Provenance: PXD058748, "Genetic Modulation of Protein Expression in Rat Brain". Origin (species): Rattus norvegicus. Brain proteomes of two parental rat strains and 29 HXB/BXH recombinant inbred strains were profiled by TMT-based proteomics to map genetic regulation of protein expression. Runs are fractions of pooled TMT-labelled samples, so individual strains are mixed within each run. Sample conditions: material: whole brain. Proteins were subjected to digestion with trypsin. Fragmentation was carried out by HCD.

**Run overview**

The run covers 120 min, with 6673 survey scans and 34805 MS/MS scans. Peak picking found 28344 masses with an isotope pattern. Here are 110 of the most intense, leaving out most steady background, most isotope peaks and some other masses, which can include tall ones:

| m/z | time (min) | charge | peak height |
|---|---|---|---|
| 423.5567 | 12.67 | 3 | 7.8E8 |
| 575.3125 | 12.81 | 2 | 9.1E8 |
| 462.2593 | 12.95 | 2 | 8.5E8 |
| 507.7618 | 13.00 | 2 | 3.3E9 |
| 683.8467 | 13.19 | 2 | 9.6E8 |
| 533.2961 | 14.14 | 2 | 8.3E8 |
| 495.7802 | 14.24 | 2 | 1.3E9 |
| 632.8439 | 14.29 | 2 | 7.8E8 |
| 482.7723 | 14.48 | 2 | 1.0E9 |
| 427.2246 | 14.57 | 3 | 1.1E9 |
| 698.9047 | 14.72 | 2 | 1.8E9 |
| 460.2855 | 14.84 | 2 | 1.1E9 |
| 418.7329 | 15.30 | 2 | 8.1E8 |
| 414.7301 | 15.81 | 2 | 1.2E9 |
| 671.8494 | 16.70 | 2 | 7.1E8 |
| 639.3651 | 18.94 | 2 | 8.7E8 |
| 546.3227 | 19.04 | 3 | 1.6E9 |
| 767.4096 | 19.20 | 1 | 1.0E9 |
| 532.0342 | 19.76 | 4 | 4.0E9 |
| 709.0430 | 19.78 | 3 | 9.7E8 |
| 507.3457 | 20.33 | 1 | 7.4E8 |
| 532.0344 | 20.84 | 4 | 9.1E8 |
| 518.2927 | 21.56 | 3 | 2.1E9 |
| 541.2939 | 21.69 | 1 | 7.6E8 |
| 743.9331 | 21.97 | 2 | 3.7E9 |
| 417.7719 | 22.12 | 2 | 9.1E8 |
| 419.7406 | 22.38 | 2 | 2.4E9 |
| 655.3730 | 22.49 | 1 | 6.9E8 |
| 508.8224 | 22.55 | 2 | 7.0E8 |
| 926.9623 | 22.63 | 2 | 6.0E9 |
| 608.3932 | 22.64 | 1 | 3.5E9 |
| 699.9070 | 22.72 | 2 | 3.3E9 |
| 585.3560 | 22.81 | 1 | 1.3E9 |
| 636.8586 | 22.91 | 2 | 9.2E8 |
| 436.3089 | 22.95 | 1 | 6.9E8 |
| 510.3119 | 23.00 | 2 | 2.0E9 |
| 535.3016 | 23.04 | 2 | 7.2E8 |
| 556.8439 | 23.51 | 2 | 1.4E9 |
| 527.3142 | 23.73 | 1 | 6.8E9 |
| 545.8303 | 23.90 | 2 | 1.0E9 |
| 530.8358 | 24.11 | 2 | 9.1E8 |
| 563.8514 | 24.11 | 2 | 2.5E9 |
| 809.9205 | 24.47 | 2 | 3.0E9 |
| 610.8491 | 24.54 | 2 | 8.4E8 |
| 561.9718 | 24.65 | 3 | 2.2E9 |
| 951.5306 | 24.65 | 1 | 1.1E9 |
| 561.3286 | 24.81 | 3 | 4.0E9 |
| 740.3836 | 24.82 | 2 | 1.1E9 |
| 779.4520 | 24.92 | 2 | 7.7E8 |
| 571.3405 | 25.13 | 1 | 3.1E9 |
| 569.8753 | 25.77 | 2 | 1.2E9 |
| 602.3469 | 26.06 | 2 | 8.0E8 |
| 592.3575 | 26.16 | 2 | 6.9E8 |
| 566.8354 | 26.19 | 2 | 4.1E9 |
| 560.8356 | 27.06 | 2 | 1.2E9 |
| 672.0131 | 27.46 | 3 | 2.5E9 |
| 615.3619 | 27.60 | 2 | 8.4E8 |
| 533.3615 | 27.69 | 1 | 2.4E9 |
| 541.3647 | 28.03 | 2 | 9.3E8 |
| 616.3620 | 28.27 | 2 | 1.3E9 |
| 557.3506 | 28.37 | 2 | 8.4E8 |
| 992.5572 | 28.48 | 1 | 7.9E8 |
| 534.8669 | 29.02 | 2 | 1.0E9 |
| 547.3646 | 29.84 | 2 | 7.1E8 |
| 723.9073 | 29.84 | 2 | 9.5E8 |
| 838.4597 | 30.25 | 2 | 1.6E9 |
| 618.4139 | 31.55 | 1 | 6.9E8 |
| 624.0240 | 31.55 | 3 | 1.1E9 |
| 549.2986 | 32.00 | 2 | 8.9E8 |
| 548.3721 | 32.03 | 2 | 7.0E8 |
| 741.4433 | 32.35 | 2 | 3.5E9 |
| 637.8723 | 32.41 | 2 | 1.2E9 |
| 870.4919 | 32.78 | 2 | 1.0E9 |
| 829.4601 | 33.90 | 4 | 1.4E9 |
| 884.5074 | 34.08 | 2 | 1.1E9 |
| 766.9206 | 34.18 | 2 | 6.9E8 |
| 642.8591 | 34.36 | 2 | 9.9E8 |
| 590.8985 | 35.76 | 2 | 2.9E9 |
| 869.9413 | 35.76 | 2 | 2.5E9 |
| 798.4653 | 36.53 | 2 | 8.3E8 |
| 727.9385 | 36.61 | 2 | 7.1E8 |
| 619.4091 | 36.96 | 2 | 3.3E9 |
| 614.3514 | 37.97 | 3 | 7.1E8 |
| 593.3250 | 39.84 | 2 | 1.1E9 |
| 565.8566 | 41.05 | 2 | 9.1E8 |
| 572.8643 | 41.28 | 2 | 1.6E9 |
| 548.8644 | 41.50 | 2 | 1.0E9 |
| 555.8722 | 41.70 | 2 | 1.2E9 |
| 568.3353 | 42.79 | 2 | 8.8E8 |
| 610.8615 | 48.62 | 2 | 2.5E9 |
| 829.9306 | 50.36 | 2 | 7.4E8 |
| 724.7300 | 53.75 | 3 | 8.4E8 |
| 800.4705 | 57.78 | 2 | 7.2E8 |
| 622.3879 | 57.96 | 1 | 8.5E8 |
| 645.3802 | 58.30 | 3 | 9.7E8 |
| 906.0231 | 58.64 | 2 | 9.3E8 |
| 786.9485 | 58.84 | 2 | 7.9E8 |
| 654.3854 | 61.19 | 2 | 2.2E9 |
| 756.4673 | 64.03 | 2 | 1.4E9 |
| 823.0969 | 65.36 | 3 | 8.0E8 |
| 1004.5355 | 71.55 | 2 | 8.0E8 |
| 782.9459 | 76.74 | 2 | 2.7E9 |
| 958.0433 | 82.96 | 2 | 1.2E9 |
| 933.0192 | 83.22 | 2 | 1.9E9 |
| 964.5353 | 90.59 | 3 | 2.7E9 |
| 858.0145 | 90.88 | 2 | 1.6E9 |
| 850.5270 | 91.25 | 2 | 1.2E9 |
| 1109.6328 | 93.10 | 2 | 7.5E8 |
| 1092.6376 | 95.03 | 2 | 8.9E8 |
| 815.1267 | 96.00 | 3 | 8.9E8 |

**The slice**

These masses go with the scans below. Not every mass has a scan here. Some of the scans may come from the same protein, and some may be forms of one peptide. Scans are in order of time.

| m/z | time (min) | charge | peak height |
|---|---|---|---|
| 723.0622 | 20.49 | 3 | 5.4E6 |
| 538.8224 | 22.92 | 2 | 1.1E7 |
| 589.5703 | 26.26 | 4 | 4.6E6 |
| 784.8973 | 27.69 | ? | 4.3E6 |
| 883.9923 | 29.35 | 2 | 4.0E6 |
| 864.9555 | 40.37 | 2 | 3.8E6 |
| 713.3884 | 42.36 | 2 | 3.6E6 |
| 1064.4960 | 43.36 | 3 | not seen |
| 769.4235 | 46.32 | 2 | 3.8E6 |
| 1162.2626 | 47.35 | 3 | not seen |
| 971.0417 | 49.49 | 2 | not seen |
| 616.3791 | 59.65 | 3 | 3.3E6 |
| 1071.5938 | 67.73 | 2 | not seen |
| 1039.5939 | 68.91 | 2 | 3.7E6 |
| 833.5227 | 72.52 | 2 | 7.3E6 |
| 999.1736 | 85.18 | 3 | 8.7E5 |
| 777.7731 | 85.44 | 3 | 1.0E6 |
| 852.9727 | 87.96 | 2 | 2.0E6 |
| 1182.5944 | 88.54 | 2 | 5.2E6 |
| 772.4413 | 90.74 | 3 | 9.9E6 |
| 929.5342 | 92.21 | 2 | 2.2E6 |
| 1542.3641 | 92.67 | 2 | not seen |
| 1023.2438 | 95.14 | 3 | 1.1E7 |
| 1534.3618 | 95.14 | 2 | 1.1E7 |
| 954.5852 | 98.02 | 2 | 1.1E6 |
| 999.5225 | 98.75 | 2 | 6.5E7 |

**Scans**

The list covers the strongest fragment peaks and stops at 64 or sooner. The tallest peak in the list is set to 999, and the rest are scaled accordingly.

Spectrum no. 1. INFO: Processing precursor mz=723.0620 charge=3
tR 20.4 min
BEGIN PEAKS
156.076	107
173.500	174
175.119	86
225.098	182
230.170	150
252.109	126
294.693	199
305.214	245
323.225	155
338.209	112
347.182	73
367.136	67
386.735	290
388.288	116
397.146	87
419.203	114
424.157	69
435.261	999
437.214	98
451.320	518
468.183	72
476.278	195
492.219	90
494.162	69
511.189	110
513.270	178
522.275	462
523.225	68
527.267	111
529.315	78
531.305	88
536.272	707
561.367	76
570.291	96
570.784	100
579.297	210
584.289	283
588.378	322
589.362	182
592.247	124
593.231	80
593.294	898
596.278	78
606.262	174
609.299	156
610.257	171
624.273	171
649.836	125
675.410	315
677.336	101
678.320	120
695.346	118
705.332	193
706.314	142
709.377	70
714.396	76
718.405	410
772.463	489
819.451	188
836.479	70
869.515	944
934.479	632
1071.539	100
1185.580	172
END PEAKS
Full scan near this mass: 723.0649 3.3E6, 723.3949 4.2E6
Annotation: 225.098 [int(SH)], 252.109 [int(NH)], 294.693 [y2(2+)], 305.214 [tag ion], 338.209 [y3(2+)], 367.136 [int(NHD)], 386.735 [y4(2+)], 419.203 [int(PPSH)], 435.261 [y5(2+)], 451.320 [y1], 468.183 [int(TNHD)], 476.278 [b2], 527.267 [b7-NH3(2+)], 561.367 [a3], 584.289 [b8-H2O(2+)], 588.378 [y2], 589.362 [b3], 593.294 [b8(2+)], 649.836 [b9(2+)], 675.410 [y3], 718.405 [b4], 772.463 [y4], 819.451 [b5], 869.515 [y5], 1185.580 [b8]
Proposed peptide: (tmtpro)-GNIETNHDLPPSHK(tmtpro) (confident)

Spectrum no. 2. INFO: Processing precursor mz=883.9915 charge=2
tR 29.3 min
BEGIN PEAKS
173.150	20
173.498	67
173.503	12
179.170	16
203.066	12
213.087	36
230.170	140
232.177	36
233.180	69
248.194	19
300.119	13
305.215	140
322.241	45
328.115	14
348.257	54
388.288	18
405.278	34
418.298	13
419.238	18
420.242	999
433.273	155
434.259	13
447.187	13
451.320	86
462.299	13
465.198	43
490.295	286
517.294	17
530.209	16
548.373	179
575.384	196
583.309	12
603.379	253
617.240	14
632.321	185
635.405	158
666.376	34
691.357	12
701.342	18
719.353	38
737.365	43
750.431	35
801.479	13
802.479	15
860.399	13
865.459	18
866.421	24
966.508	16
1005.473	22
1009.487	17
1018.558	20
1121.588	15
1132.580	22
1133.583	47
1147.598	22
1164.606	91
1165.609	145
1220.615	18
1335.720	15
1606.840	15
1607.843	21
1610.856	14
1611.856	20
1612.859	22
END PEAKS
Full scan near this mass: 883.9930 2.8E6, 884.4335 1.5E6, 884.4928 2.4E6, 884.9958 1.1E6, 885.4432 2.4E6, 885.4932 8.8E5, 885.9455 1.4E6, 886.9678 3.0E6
Annotation: 300.119 [int(DSP)], 305.215 [tag ion], 405.278 [a1], 433.273 [b1], 451.320 [y1], 462.299 [a2], 490.295 [b2], 530.209 [int(PTTDD)], 548.373 [y2], 575.384 [a3], 603.379 [b3], 617.240 [int(PTTDDS)], 635.405 [y3], 750.431 [y4], 801.479 [b5], 865.459 [y5], 966.508 [y6], 1132.580 [b8], 1164.606 [y8]
Proposed peptide: (tmtpro)-QGIPTTDDSPK(tmtpro) (confident)

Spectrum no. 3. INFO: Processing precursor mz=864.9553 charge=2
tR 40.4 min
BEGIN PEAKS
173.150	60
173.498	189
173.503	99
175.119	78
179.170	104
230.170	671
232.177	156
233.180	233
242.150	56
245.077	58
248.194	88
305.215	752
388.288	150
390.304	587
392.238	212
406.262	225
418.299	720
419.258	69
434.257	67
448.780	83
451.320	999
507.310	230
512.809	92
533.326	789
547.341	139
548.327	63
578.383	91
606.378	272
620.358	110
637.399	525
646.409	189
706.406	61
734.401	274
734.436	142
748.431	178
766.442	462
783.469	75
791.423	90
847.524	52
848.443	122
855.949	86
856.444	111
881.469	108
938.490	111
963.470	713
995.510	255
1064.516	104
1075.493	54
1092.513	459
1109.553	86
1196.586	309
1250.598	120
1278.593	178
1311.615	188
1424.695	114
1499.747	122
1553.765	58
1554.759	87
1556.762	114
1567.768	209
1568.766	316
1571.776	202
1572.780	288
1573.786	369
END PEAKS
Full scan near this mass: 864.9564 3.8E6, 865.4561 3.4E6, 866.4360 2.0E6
Annotation: 245.077 [int(DE)], 305.215 [tag ion], 390.304 [a1], 418.299 [b1], 451.320 [y1], 533.326 [b2], 620.358 [b3], 637.399 [y2], 706.406 [a4], 734.401 [b4], 748.431 [y3-H2O], 766.442 [y3], 791.423 [b5], 848.443 [b6], 855.949 [parent-H2O(2+)], 856.444 [parent-NH3(2+)], 881.469 [y4], 938.490 [y5], 963.470 [b7], 995.510 [y6], 1064.516 [a8], 1075.493 [b8-NH3], 1092.513 [b8], 1109.553 [y7], 1196.586 [y8], 1250.598 [a9], 1278.593 [b9], 1311.615 [y9]
Proposed peptide: (tmtpro)-IDSNGGDEWK(tmtpro) (confident)

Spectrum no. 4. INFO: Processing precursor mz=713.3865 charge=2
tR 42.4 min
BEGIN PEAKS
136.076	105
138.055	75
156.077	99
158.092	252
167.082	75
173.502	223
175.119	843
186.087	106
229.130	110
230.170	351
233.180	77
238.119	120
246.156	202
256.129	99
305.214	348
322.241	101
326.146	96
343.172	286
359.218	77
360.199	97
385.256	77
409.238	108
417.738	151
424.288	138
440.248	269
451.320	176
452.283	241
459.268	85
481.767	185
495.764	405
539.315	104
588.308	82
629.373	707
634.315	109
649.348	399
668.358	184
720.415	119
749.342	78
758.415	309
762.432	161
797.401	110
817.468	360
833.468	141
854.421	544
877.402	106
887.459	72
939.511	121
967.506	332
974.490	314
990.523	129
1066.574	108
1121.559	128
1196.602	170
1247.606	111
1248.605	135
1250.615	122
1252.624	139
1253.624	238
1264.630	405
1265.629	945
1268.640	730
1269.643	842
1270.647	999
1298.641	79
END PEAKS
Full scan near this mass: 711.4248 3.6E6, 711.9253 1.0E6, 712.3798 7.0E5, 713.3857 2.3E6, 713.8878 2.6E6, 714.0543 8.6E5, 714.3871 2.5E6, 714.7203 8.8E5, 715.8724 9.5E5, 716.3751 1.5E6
Annotation: 158.092 [y1-NH3], 175.119 [y1], 229.130 [y2-NH3], 246.156 [y2], 305.214 [tag ion], 343.172 [y3-NH3], 360.199 [y3], 424.288 [a1], 452.283 [b1], 459.268 [y4], 539.315 [b2], 629.373 [y6], 668.358 [b3], 758.415 [y7], 797.401 [b4], 854.421 [b5], 887.459 [y8], 939.511 [a6], 967.506 [b6], 974.490 [y9], 1066.574 [b7]
Proposed peptide: (tmtpro)-FSEEGLVNAR (confident)
Further peaks fit a co-eluting peptide: (tmtpro)-AASDIAM(ox)TELPPTHPIR, charge 3, m/z 714.05; its peaks: 385.256 [y3], 649.348 [b4], 720.415 [y6], 762.432 [b5], 817.468 [y7], 833.468 [b6]

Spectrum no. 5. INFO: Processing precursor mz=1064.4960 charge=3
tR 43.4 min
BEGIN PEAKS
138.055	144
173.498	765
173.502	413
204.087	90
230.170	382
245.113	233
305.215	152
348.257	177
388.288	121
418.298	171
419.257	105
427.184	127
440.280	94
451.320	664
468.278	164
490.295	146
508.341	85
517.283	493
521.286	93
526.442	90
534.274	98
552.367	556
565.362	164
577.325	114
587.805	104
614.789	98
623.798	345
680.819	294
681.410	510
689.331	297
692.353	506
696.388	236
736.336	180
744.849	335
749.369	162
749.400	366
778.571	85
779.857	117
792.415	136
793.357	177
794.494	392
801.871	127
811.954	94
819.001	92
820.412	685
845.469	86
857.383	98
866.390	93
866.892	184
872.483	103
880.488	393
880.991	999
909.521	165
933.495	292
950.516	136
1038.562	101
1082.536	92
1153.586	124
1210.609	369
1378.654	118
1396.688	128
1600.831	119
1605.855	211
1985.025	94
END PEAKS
Annotation: 305.215 [tag ion], 419.257 [b1], 451.320 [y1], 490.295 [b2], 552.367 [y2], 577.325 [b3], 681.410 [y3], 692.353 [b4], 749.369 [b5], 792.415 [a6], 794.494 [y4], 820.412 [b6], 909.521 [y5], 933.495 [b7], 1038.562 [y6], 1153.586 [y7], 1210.609 [y8], 1396.688 [y9]
Proposed peptide: (tmtpro)-NASDGALM(ox)DDNQNEWGDEDLETK(tmtpro) (fairly confident)

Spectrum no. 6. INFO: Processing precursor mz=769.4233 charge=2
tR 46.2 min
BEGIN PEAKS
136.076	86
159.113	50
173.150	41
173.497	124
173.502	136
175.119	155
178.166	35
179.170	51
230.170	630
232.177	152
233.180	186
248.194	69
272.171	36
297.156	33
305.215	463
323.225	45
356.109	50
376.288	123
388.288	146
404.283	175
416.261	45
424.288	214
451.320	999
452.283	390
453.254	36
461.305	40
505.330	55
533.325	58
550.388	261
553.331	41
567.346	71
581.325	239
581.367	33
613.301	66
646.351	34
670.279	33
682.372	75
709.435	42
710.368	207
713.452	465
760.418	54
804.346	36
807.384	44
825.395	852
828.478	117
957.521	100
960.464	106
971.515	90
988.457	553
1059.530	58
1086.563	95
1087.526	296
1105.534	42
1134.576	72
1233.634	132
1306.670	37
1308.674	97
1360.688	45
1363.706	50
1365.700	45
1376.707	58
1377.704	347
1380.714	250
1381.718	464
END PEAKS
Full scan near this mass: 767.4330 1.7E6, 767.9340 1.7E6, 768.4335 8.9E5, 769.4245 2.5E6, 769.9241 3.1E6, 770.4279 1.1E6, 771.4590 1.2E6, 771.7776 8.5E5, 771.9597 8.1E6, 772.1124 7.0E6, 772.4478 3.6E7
Annotation: 136.076 [imm(Y)], 305.215 [tag ion], 424.288 [a1], 451.320 [y1], 452.283 [b1], 550.388 [y2], 553.331 [a2], 581.325 [b2], 682.372 [a3], 710.368 [b3], 713.452 [y3], 760.418 [parent-H2O(2+)], 807.384 [b4-H2O], 825.395 [b4], 828.478 [y4], 957.521 [y5], 960.464 [a5], 988.457 [b5], 1059.530 [a6], 1086.563 [y6], 1087.526 [b6]
Proposed peptide: (tmtpro)-FEEDYVK(tmtpro) (confident)

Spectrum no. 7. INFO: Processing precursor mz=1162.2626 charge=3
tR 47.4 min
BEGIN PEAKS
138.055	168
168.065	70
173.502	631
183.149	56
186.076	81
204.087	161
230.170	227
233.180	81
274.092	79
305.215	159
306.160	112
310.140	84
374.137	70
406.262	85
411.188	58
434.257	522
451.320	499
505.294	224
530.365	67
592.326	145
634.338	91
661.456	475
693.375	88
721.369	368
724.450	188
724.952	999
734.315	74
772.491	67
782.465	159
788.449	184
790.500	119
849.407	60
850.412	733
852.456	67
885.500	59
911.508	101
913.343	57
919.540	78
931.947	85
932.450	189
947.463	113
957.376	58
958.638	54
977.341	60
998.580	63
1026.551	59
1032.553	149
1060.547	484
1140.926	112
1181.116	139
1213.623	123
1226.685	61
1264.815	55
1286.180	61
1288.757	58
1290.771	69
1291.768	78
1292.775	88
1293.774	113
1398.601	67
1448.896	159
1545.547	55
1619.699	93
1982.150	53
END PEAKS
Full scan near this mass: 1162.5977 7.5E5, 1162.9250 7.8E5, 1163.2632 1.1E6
Annotation: 305.215 [tag ion], 374.137 [int(PM(ox)E)], 406.262 [a1], 434.257 [b1], 451.320 [y1], 505.294 [b2], 530.365 [int(PK(tmtpro))], 592.326 [b3], 661.456 [y3], 693.375 [a4], 721.369 [b4], 724.952 [y7(2+)], 772.491 [y4-H2O], 782.465 [y8(2+)], 788.449 [int(PK(tmtpro)EE)], 790.500 [y4], 850.412 [b5], 885.500 [int(PK(tmtpro)EEP)], 911.508 [y10(2+)], 919.540 [y5], 947.463 [b6], 998.580 [int(PK(tmtpro)EEPI)], 1026.551 [y12(2+)], 1032.553 [a7], 1060.547 [b7], 1140.926 [parent-CH4SO(3+)], 1448.896 [y7]
Proposed peptide: (tmtpro)-EASEEPLPM(ox)ETEEEDPK(tmtpro)EEPIK(tmtpro) (confident)

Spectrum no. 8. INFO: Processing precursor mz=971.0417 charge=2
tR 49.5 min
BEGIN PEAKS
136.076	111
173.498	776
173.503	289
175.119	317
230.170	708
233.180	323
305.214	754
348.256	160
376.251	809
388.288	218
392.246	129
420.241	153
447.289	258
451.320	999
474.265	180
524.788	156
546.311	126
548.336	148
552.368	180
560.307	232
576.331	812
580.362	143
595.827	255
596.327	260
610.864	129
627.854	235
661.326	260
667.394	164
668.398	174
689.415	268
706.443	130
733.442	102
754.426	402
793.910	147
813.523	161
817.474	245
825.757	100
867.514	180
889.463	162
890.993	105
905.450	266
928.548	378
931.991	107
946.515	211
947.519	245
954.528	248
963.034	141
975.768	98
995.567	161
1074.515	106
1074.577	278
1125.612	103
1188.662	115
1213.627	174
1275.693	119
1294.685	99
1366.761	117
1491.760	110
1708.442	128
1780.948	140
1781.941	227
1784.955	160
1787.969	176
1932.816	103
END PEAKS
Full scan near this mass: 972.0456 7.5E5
Annotation: 305.214 [tag ion], 348.256 [a1], 376.251 [b1], 447.289 [b2], 451.320 [y1], 548.336 [a3], 576.331 [b3], 580.362 [y2], 667.394 [y3], 689.415 [b4], 754.426 [y4], 817.474 [b5], 867.514 [y5], 946.515 [b6], 947.519 [b6 13C], 995.567 [y6], 1074.577 [b7]
Proposed peptide: (tmtpro)-AAELQEQLSSEK(tmtpro) (confident)

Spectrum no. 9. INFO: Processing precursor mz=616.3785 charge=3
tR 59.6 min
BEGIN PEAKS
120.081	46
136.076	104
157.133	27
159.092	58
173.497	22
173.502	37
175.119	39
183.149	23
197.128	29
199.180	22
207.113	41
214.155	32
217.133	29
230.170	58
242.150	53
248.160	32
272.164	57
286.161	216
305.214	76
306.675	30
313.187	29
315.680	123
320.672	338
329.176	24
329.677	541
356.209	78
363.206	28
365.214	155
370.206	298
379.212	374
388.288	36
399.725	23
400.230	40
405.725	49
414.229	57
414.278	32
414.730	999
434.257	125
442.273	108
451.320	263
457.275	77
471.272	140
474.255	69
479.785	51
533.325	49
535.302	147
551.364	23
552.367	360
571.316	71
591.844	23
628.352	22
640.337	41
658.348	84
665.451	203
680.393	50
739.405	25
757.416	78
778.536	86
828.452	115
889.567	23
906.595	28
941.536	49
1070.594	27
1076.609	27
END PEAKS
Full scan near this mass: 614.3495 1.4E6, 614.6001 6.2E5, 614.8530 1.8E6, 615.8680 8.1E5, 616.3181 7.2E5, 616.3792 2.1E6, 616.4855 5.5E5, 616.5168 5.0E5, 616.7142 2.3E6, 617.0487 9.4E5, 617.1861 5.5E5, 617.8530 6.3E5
Annotation: 214.155 [int(IQ-CO)], 242.150 [int(IQ)], 286.161 [b2(2+)], 305.214 [tag ion], 313.187 [int(AIQ)], 320.672 [b3-H2O(2+)], 329.677 [b3(2+)], 370.206 [b4-H2O(2+)], 379.212 [b4(2+)], 405.725 [b5-H2O(2+)], 414.730 [b5(2+)], 434.257 [b1], 451.320 [y1], 471.272 [b6(2+)], 535.302 [b7(2+)], 552.367 [y2], 571.316 [b2], 591.844 [b8(2+)], 640.337 [b3-H2O], 658.348 [b3], 665.451 [y3], 739.405 [b4-H2O], 757.416 [b4], 778.536 [y4], 828.452 [b5], 889.567 [y5-NH3], 906.595 [y5], 941.536 [b6]
Proposed peptide: (tmtpro)-EHSVAIQLLTK(tmtpro) (confident)

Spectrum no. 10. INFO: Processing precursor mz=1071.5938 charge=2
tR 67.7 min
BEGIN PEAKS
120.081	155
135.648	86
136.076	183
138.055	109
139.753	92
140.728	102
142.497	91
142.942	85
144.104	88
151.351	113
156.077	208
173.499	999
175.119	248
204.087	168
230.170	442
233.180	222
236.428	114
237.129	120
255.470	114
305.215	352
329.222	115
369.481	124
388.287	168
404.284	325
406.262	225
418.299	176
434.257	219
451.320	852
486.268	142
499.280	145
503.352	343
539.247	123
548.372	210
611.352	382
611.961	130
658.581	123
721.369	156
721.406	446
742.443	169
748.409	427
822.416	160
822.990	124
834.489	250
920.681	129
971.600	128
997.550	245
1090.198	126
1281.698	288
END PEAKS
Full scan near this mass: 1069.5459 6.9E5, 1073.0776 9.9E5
Annotation: 136.076 [imm(Y)], 305.215 [tag ion], 406.262 [b1], 451.320 [y1], 611.352 [y2], 721.406 [b4], 748.409 [y3], 834.489 [b5], 997.550 [b6], 1281.698 [b9]
Proposed peptide: (tmtpro)-TSLDLYANVIHC(cam)K(tmtpro) (confident)

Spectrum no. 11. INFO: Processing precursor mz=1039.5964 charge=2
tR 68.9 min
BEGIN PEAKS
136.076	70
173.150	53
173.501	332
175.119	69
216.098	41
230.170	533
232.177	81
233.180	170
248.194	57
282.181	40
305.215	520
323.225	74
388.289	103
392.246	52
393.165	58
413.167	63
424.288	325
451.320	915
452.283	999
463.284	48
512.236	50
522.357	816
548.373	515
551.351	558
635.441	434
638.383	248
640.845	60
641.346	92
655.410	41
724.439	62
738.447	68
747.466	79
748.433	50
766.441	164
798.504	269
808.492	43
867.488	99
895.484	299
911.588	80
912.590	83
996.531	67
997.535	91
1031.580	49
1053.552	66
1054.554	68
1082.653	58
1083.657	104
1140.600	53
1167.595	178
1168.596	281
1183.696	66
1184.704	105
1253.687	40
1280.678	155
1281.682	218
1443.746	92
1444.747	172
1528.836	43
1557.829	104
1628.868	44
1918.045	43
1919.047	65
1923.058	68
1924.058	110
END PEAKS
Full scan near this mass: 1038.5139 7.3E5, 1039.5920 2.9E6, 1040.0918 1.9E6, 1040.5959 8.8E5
Annotation: 136.076 [imm(Y)], 216.098 [int(SQ)], 305.215 [tag ion], 424.288 [a1], 451.320 [y1], 452.283 [b1], 522.357 [y2], 551.351 [b2], 635.441 [y3], 638.383 [b3], 738.447 [a4], 748.433 [b4-H2O], 766.441 [b4], 798.504 [y4], 867.488 [a5], 895.484 [b5], 911.588 [y5], 912.590 [y5 13C], 996.531 [b6], 1053.552 [b7], 1054.554 [b7 13C], 1082.653 [y7], 1167.595 [b8], 1183.696 [y8], 1280.678 [b9], 1281.682 [b9 13C], 1443.746 [b10]
Proposed peptide: (tmtpro)-FVSQETGNLYIAK(tmtpro) (confident)

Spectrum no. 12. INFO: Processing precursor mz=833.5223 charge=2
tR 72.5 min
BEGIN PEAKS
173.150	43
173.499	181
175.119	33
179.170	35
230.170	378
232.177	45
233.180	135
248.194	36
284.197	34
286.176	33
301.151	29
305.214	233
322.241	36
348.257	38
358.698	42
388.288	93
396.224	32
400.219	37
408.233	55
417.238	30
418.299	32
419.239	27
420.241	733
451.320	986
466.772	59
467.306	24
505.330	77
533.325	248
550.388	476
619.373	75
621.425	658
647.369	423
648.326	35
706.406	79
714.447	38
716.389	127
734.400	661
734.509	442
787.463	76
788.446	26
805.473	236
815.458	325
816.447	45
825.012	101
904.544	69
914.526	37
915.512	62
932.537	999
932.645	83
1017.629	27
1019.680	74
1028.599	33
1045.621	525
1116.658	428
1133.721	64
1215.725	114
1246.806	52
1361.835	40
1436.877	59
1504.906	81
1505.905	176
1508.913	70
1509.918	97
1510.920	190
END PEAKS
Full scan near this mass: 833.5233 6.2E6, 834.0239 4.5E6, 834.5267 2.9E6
Annotation: 284.197 [int(VIA)], 286.176 [int(SVV)], 301.151 [int(NSV)], 305.214 [tag ion], 400.219 [int(NSVV)], 420.241 [b1], 451.320 [y1], 505.330 [a2], 533.325 [b2], 550.388 [y2], 619.373 [a3], 621.425 [y3], 647.369 [b3], 706.406 [a4], 716.389 [b4-H2O], 734.400 [b4], 734.509 [y4], 815.458 [b5-H2O], 816.447 [b5-NH3], 825.012 [parent-NH3(2+)], 904.544 [a6], 914.526 [b6-H2O], 915.512 [b6-NH3], 932.537 [b6], 932.645 [y6], 1017.629 [a7], 1019.680 [y7], 1028.599 [b7-NH3], 1045.621 [b7], 1116.658 [b8], 1133.721 [y8], 1215.725 [b9], 1246.806 [y9]
Proposed peptide: (tmtpro)-DLNSVVIAVK(tmtpro) (confident)

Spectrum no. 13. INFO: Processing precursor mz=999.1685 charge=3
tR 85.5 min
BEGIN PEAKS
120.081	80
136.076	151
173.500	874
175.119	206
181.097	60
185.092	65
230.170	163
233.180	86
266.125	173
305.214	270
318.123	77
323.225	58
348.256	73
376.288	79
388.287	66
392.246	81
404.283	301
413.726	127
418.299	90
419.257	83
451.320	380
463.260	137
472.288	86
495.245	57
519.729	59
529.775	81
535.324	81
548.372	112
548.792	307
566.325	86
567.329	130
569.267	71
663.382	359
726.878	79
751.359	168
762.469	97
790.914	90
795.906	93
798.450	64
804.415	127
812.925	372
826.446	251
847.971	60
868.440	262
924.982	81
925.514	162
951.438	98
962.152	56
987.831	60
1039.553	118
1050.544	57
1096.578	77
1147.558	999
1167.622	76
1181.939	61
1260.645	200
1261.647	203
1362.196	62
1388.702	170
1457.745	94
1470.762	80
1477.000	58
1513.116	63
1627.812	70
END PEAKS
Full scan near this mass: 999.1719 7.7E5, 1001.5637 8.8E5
Annotation: 136.076 [imm(Y)], 175.119 [y1], 266.125 [int(HQ)], 305.214 [tag ion], 318.123 [y2-NH3], 376.288 [a1], 404.283 [b1], 535.324 [b2], 663.382 [b3], 751.359 [y6], 795.906 [b12-NH3(2+)], 798.450 [a4], 804.415 [b12(2+)], 826.446 [b4], 868.440 [b13(2+)], 924.982 [b14(2+)], 925.514 [b5], 951.438 [y8], 1039.553 [b6], 1096.578 [b7], 1147.558 [y10], 1167.622 [b8], 1260.645 [y11], 1261.647 [y11 13C], 1388.702 [y12], 1470.762 [b11]
Proposed peptide: (tmtpro)-VMQYVNGATTTHQLPVAEAMLTC(cam)R (fairly confident)

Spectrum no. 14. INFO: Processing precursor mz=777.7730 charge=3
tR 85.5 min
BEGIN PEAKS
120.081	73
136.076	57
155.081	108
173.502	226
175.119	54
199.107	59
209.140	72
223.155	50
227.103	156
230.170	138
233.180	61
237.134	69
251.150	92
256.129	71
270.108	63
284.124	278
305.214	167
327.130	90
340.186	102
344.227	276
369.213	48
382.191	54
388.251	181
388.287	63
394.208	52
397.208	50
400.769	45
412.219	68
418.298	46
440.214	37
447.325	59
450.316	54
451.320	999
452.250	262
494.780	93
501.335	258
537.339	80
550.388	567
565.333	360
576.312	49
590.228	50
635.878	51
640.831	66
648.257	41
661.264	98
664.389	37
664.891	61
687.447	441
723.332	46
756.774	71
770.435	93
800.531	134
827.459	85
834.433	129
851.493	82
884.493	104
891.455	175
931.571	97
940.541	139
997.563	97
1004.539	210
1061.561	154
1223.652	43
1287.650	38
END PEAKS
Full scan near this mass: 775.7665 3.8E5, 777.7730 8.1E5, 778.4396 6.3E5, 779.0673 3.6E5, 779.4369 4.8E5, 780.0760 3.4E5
Annotation: 155.081 [int(PG)], 199.107 [int(PE-CO)], 209.140 [int(HV-CO)], 223.155 [int(LH-CO)], 227.103 [int(PE)], 237.134 [int(HV)], 251.150 [int(LH)], 270.108 [int(PGD)], 284.124 [int(GPE)], 305.214 [tag ion], 327.130 [int(PGDG)], 340.186 [int(PEL)], 344.227 [y3(2+)], 382.191 [int(MLH)], 397.208 [int(IGPE)], 400.769 [y4(2+)], 440.214 [int(PGDGI)], 451.320 [y1], 452.250 [b1], 501.335 [b2-CH4SO], 537.339 [a2], 550.388 [y2], 565.333 [b2], 635.878 [y8(2+)], 664.389 [y9(2+)], 687.447 [y3], 770.435 [b5-CH4SO], 800.531 [y4], 827.459 [b6-CH4SO], 834.433 [b5], 891.455 [b6], 931.571 [y5], 940.541 [y15(2+)], 997.563 [b8-CH4SO], 1004.539 [b7], 1061.561 [b8], 1223.652 [b10-CH4SO], 1287.650 [b10]
Proposed peptide: (tmtpro)-M(ox)IPGDGIGPELMLHVK(tmtpro) (confident)

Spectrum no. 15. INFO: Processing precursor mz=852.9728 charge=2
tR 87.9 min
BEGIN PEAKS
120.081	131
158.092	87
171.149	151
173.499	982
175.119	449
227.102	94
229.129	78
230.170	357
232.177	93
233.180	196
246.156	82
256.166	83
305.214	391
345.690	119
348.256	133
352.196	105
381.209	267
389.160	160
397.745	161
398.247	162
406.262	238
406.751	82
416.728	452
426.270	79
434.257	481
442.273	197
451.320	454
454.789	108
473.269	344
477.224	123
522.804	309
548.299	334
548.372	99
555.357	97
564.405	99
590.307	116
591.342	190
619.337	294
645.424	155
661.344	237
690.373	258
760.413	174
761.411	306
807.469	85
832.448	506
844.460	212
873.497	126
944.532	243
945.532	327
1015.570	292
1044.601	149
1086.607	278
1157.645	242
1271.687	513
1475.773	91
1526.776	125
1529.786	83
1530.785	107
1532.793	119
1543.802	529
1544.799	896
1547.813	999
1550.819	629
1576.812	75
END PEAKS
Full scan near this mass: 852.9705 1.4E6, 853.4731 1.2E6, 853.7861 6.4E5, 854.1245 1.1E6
Annotation: 158.092 [y1-NH3], 175.119 [y1], 229.129 [y2-NH3], 246.156 [y2], 256.166 [int(AAL)], 305.214 [tag ion], 389.160 [y3-NH3], 406.262 [a1], 434.257 [b1], 477.224 [y4], 548.299 [b2], 590.307 [y5], 591.342 [a3], 619.337 [b3], 661.344 [y6], 690.373 [b4], 760.413 [y7], 761.411 [b5], 832.448 [b6], 844.460 [parent-NH3(2+)], 873.497 [y8], 944.532 [y9], 945.532 [b7], 1015.570 [y10], 1044.601 [b8], 1086.607 [y11], 1157.645 [y12], 1271.687 [y13]
Proposed peptide: (tmtpro)-ENAAAALVALAC(cam)AR (confident)

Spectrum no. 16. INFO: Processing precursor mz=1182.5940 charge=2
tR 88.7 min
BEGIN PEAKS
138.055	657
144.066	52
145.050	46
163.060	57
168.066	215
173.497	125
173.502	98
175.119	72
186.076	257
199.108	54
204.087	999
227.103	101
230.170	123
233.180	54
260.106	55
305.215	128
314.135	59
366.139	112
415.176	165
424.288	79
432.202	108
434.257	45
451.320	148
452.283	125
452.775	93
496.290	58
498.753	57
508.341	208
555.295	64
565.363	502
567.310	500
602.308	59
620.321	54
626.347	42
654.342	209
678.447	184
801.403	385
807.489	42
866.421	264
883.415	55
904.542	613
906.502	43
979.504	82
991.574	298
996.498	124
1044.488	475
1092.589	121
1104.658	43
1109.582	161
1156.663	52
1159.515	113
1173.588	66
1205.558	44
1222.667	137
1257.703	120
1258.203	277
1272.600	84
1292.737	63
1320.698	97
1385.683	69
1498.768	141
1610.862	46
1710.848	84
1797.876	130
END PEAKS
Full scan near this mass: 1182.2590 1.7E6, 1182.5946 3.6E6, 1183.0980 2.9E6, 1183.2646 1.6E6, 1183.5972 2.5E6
Annotation: 175.119 [y1], 305.215 [tag ion], 415.176 [y3-NH3], 424.288 [a1], 432.202 [y3], 452.283 [b1], 567.310 [b2], 602.308 [y5], 626.347 [a3], 654.342 [b3], 801.403 [y7], 866.421 [b5], 979.504 [b6], 1044.488 [y10], 1092.589 [b7], 1159.515 [y11], 1173.588 [parent-H2O(2+)], 1272.600 [y12], 1320.698 [b9], 1385.683 [y13], 1498.768 [y14], 1710.848 [y16], 1797.876 [y17]
Proposed peptide: (tmtpro)-FDSPDLLLDAGDQAGLPC(cam)R (confident)

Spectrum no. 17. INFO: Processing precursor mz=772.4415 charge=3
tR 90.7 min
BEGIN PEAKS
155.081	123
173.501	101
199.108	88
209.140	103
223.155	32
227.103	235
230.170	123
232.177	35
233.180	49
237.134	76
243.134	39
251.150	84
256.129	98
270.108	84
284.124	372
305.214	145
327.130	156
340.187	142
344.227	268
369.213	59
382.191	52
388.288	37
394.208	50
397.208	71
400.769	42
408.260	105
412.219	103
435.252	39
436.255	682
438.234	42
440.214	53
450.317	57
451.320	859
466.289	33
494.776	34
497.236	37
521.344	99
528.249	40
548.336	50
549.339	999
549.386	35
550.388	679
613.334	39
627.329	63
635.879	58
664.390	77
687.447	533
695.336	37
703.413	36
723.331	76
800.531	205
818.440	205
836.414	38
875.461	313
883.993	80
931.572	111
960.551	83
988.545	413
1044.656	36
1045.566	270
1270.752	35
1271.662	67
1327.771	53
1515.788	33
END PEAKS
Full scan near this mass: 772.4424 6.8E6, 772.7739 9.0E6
Compared with scan 14, this peptide measures about 15.99 Da lighter. Recurring here: that scan's y2, y3, y3(2+), y4, y4(2+), y5, y8(2+) and y9(2+). Shifted by that mass: scan 14's b1 to 436.255, b2 to 549.339, b5 to 818.440, b6 to 875.461, b7 to 988.545.
Annotation: 155.081 [int(PG)], 199.108 [int(PE-CO)], 209.140 [int(HV-CO)], 223.155 [int(LH-CO)], 227.103 [int(PE)], 237.134 [int(HV)], 243.134 [int(EL)], 251.150 [int(LH)], 270.108 [int(PGD)], 284.124 [int(GPE)], 305.214 [tag ion], 327.130 [int(PGDG)], 340.187 [int(PEL)], 344.227 [y3(2+)], 382.191 [int(MLH)], 397.208 [int(IGPE)], 400.769 [y4(2+)], 408.260 [a1], 436.255 [b1], 440.214 [int(PGDGI)], 451.320 [y1], 466.289 [y5(2+)], 497.236 [int(PGDGIG)], 521.344 [a2], 549.339 [b2], 550.388 [y2], 635.879 [y8(2+)], 664.390 [y9(2+)], 687.447 [y3], 703.413 [b4], 800.531 [y4], 818.440 [b5], 875.461 [b6], 883.993 [y14(2+)], 931.572 [y5], 960.551 [a7], 988.545 [b7], 1044.656 [y6], 1045.566 [b8], 1270.752 [y8], 1271.662 [b10], 1327.771 [y9], 1515.788 [b12]
Proposed peptide: (tmtpro)-MIPGDGIGPELMLHVK(tmtpro) (confident)

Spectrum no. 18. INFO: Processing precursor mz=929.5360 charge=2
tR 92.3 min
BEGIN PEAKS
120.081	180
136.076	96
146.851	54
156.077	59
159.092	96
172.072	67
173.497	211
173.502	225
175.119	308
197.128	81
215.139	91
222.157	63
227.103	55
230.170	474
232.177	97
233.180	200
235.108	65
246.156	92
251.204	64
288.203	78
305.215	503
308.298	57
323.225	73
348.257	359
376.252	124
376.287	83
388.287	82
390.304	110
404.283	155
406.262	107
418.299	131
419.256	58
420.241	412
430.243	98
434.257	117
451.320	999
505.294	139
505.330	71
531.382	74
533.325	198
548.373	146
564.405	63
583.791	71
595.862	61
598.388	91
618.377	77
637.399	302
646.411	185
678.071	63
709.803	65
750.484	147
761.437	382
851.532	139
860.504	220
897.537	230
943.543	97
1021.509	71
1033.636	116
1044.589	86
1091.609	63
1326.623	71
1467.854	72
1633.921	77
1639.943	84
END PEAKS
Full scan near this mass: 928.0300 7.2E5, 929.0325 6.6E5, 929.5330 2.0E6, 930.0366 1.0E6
Annotation: 159.092 [imm(W)], 305.215 [tag ion], 420.241 [b1], 451.320 [y1], 505.330 [a2], 533.325 [b2], 637.399 [y2], 646.411 [b3], 750.484 [y3], 761.437 [b4], 851.532 [y4], 860.504 [b5], 897.537 [parent-CH4SO(2+)], 943.543 [b6-CH4SO], 1033.636 [y6-CH4SO], 1044.589 [b7-CH4SO]
Proposed peptide: (tmtpro)-DLIDVM(ox)TLWK(tmtpro) (confident)

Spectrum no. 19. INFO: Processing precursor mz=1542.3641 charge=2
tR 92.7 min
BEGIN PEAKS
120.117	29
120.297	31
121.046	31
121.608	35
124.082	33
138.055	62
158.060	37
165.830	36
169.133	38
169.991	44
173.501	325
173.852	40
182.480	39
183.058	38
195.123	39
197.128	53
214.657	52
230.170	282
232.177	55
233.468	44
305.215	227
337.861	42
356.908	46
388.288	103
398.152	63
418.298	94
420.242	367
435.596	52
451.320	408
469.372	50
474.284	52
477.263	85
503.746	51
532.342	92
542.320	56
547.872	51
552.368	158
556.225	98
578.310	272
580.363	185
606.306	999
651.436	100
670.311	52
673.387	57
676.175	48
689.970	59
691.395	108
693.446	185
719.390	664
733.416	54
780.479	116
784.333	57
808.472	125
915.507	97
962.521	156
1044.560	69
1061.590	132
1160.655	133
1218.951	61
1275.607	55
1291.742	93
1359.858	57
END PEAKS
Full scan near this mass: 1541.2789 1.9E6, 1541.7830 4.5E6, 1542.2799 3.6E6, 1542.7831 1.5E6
Annotation: 305.215 [tag ion], 418.298 [b1], 451.320 [y1], 532.342 [b2], 552.368 [y2], 651.436 [y3], 733.416 [b4], 780.479 [y4], 962.521 [b6], 1044.560 [b7-NH3], 1061.590 [b7], 1160.655 [b8], 1291.742 [y9]
Proposed peptide: (tmtpro)-LNSNTQVVLLSATM(ox)PSDVLEVTK(tmtpro) (confident)

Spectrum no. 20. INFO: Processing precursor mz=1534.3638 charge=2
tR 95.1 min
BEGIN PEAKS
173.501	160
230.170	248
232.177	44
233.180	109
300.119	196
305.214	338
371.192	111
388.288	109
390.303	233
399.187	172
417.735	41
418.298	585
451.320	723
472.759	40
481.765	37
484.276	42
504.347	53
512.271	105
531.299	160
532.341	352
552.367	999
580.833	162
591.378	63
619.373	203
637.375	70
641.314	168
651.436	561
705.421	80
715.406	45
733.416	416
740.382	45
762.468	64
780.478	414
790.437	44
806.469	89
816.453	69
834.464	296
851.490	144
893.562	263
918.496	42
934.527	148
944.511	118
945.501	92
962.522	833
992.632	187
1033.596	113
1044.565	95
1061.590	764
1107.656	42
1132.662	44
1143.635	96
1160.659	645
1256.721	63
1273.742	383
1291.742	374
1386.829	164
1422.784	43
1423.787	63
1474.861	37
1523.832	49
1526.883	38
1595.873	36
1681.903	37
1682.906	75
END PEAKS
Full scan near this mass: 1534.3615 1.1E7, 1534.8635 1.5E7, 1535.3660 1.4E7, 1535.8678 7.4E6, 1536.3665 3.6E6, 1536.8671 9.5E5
Relative to scan 19, the neutral mass is about 16.00 Da lighter. Shared peaks include scan 19's b6, b7, b8, y1, y2, y3, y4 and y9.
Annotation: 300.119 [int(PSD)], 305.214 [tag ion], 390.303 [a1], 399.187 [int(PSDV)], 418.298 [b1], 451.320 [y1], 504.347 [a2], 512.271 [int(PSDVL)], 532.341 [b2], 552.367 [y2], 591.378 [a3], 619.373 [b3], 641.314 [int(PSDVLE)], 651.436 [y3], 705.421 [a4], 715.406 [b4-H2O], 733.416 [b4], 762.468 [y4-H2O], 780.478 [y4], 806.469 [a5], 816.453 [b5-H2O], 834.464 [b5], 893.562 [y5], 934.527 [a6], 944.511 [b6-H2O], 945.501 [b6-NH3], 962.522 [b6], 992.632 [y6], 1033.596 [a7], 1044.565 [b7-NH3], 1061.590 [b7], 1107.656 [y7], 1132.662 [a8], 1143.635 [b8-NH3], 1160.659 [b8], 1256.721 [b9-NH3], 1273.742 [b9], 1291.742 [y9], 1386.829 [b10], 1422.784 [y10], 1423.787 [y10 13C], 1523.832 [y11], 1526.883 [b12-H2O], 1681.903 [y13]
Proposed peptide: (tmtpro)-LNSNTQVVLLSATMPSDVLEVTK(tmtpro) (confident)

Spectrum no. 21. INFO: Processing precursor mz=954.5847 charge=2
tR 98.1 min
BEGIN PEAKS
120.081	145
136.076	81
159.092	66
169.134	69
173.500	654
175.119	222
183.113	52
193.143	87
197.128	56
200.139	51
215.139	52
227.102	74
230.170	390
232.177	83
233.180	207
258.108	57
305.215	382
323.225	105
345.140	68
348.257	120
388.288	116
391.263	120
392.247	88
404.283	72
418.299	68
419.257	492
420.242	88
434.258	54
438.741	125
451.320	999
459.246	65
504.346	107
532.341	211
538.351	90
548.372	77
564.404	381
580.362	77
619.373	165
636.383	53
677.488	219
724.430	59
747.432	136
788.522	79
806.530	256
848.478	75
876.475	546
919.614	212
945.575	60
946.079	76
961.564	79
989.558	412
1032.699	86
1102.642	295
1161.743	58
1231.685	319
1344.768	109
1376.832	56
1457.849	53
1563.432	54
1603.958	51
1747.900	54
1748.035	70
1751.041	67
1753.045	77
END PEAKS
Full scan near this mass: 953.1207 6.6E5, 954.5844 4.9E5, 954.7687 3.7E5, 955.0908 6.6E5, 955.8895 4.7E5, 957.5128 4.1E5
Annotation: 258.108 [int(QE)], 305.215 [tag ion], 345.140 [int(SQE)], 391.263 [a1], 419.257 [b1], 451.320 [y1], 504.346 [a2], 532.341 [b2], 564.404 [y2], 619.373 [b3], 677.488 [y3], 747.432 [b4], 788.522 [y4-H2O], 806.530 [y4], 848.478 [a5], 876.475 [b5], 919.614 [y5], 945.575 [parent-H2O(2+)], 946.079 [parent-NH3(2+)], 961.564 [a6], 989.558 [b6], 1032.699 [y6], 1102.642 [b7], 1161.743 [y7], 1231.685 [b8], 1344.768 [b9], 1376.832 [y9], 1457.849 [b10]
Proposed peptide: (tmtpro)-NLSQEIIELLK(tmtpro) (confident)

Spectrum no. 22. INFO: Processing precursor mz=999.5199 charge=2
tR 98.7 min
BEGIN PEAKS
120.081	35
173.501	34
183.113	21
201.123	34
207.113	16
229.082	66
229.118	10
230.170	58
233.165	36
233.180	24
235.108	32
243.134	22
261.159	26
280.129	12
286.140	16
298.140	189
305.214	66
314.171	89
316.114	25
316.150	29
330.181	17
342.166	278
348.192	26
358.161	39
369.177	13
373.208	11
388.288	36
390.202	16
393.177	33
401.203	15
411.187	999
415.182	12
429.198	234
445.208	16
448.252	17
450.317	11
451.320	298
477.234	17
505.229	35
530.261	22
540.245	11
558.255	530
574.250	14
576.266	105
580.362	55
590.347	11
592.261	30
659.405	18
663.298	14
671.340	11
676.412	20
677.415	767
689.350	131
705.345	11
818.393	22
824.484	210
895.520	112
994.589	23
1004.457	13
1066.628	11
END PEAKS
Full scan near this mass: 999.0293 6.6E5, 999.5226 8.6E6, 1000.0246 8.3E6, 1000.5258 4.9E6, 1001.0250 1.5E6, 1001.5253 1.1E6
Annotation: 120.081 [imm(F)], 183.113 [int(LS-H2O)], 201.123 [int(LS)], 207.113 [int(SF-CO)], 229.082 [b2], 229.118 [int(DL)], 233.165 [int(FI-CO)], 235.108 [int(SF)], 243.134 [int(IE)], 261.159 [int(FI)], 286.140 [int(DAV)], 298.140 [int(DLS-H2O)], 305.214 [tag ion], 314.171 [a3], 316.114 [int(EDA)], 316.150 [int(DLS)], 330.181 [int(LSF-H2O)], 342.166 [b3], 348.192 [int(LSF)], 358.161 [int(IED)], 390.202 [int(FIE)], 401.203 [a4], 411.187 [b4-H2O], 415.182 [int(EDAV)], 429.198 [b4], 445.208 [int(AFPE)], 451.320 [y1], 477.234 [int(SFIE)], 505.229 [int(FIED)], 558.255 [b5-H2O], 576.266 [b5], 580.362 [y2], 659.405 [y3-H2O], 671.340 [b6-H2O], 677.415 [y3], 689.350 [b6], 818.393 [b7], 824.484 [y4], 895.520 [y5], 994.589 [y6], 1004.457 [b9]
Proposed peptide: (ac)-ADLSFIEDAVAFPEK(tmtpro) (confident)

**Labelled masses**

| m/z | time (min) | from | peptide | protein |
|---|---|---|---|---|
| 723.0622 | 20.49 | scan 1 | (tmtpro)-GNIETNHDLPPSHK(tmtpro) | Idh3g |
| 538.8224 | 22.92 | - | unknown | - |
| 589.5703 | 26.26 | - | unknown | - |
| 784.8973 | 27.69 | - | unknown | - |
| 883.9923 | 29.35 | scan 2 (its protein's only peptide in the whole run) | (tmtpro)-QGIPTTDDSPK(tmtpro) | Aars2 (rests on one peptide) |
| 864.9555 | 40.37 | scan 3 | (tmtpro)-IDSNGGDEWK(tmtpro) | Fbxo6 |
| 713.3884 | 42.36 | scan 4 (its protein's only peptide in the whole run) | (tmtpro)-FSEEGLVNAR | Tenm1 (rests on one peptide) |
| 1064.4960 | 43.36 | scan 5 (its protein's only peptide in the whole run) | (tmtpro)-NASDGALM(ox)DDNQNEWGDEDLETK(tmtpro) | Notch1 (rests on one peptide) |
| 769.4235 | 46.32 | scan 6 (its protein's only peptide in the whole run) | (tmtpro)-FEEDYVK(tmtpro) | Sult1d1 (rests on one peptide) |
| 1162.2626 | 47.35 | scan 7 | (tmtpro)-EASEEPLPM(ox)ETEEEDPK(tmtpro)EEPIK(tmtpro) | Tcerg1 |
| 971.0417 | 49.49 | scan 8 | (tmtpro)-AAELQEQLSSEK(tmtpro) | Akap9 |
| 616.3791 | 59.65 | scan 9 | (tmtpro)-EHSVAIQLLTK(tmtpro) | Akap9 |
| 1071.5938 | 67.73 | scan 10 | (tmtpro)-TSLDLYANVIHC(cam)K(tmtpro) | Idh3g |
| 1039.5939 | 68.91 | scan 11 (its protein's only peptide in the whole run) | (tmtpro)-FVSQETGNLYIAK(tmtpro) | Cntn4 (rests on one peptide) |
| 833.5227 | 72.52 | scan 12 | (tmtpro)-DLNSVVIAVK(tmtpro) | Pacs1 |
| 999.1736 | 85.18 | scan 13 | (tmtpro)-VMQYVNGATTTHQLPVAEAMLTC(cam)R | Pacs1 |
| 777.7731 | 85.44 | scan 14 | (tmtpro)-M(ox)IPGDGIGPELMLHVK(tmtpro) | Idh3g |
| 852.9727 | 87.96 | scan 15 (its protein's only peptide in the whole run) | (tmtpro)-ENAAAALVALAC(cam)AR | Hectd4 (rests on one peptide) |
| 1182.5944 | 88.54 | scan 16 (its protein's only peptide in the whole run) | (tmtpro)-FDSPDLLLDAGDQAGLPC(cam)R | Fbxw5 (rests on one peptide) |
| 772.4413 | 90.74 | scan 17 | (tmtpro)-MIPGDGIGPELMLHVK(tmtpro) | Idh3g |
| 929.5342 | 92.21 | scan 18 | (tmtpro)-DLIDVM(ox)TLWK(tmtpro) | Fbxo6 |
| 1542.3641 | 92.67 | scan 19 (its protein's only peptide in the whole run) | (tmtpro)-LNSNTQVVLLSATM(ox)PSDVLEVTK(tmtpro) | Eif4a1 (rests on one peptide) |
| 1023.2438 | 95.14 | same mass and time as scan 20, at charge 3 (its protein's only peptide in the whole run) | (tmtpro)-LNSNTQVVLLSATMPSDVLEVTK(tmtpro) | Eif4a1 (rests on one peptide) |
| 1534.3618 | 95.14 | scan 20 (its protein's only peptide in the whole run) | (tmtpro)-LNSNTQVVLLSATMPSDVLEVTK(tmtpro) | Eif4a1 (rests on one peptide) |
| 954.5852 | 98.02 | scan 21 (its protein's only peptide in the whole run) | (tmtpro)-NLSQEIIELLK(tmtpro) | Utp20 (rests on one peptide) |
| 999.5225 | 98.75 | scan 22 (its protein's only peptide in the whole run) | (ac)-ADLSFIEDAVAFPEK(tmtpro) | Ca8 (rests on one peptide) |

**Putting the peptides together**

- Scans 1, 10, 14 and 17: 3 peptides of Isocitrate dehydrogenase [NAD] subunit gamma 1, mitochondrial (Idh3g, P41565). These scans cover residues 59-74, 116-129 and 137-149 of its 393 residues.
- Scans 3 and 18: 2 peptides of F-box only protein 6 (Fbxo6, Q923V4). These scans cover residues 37-46 and 94-103 of its 284 residues.
- Scans 8 and 9: 2 peptides of A-kinase anchoring protein 9 (Akap9, A0A0G2K548). These scans cover residues 2807-2817 and 3090-3101 of its 3847 residues.
- Scans 12 and 13: 2 peptides of Phosphofurin acidic cluster sorting protein 1 (Pacs1, O88588). These scans cover residues 135-144 and 708-731 of its 961 residues.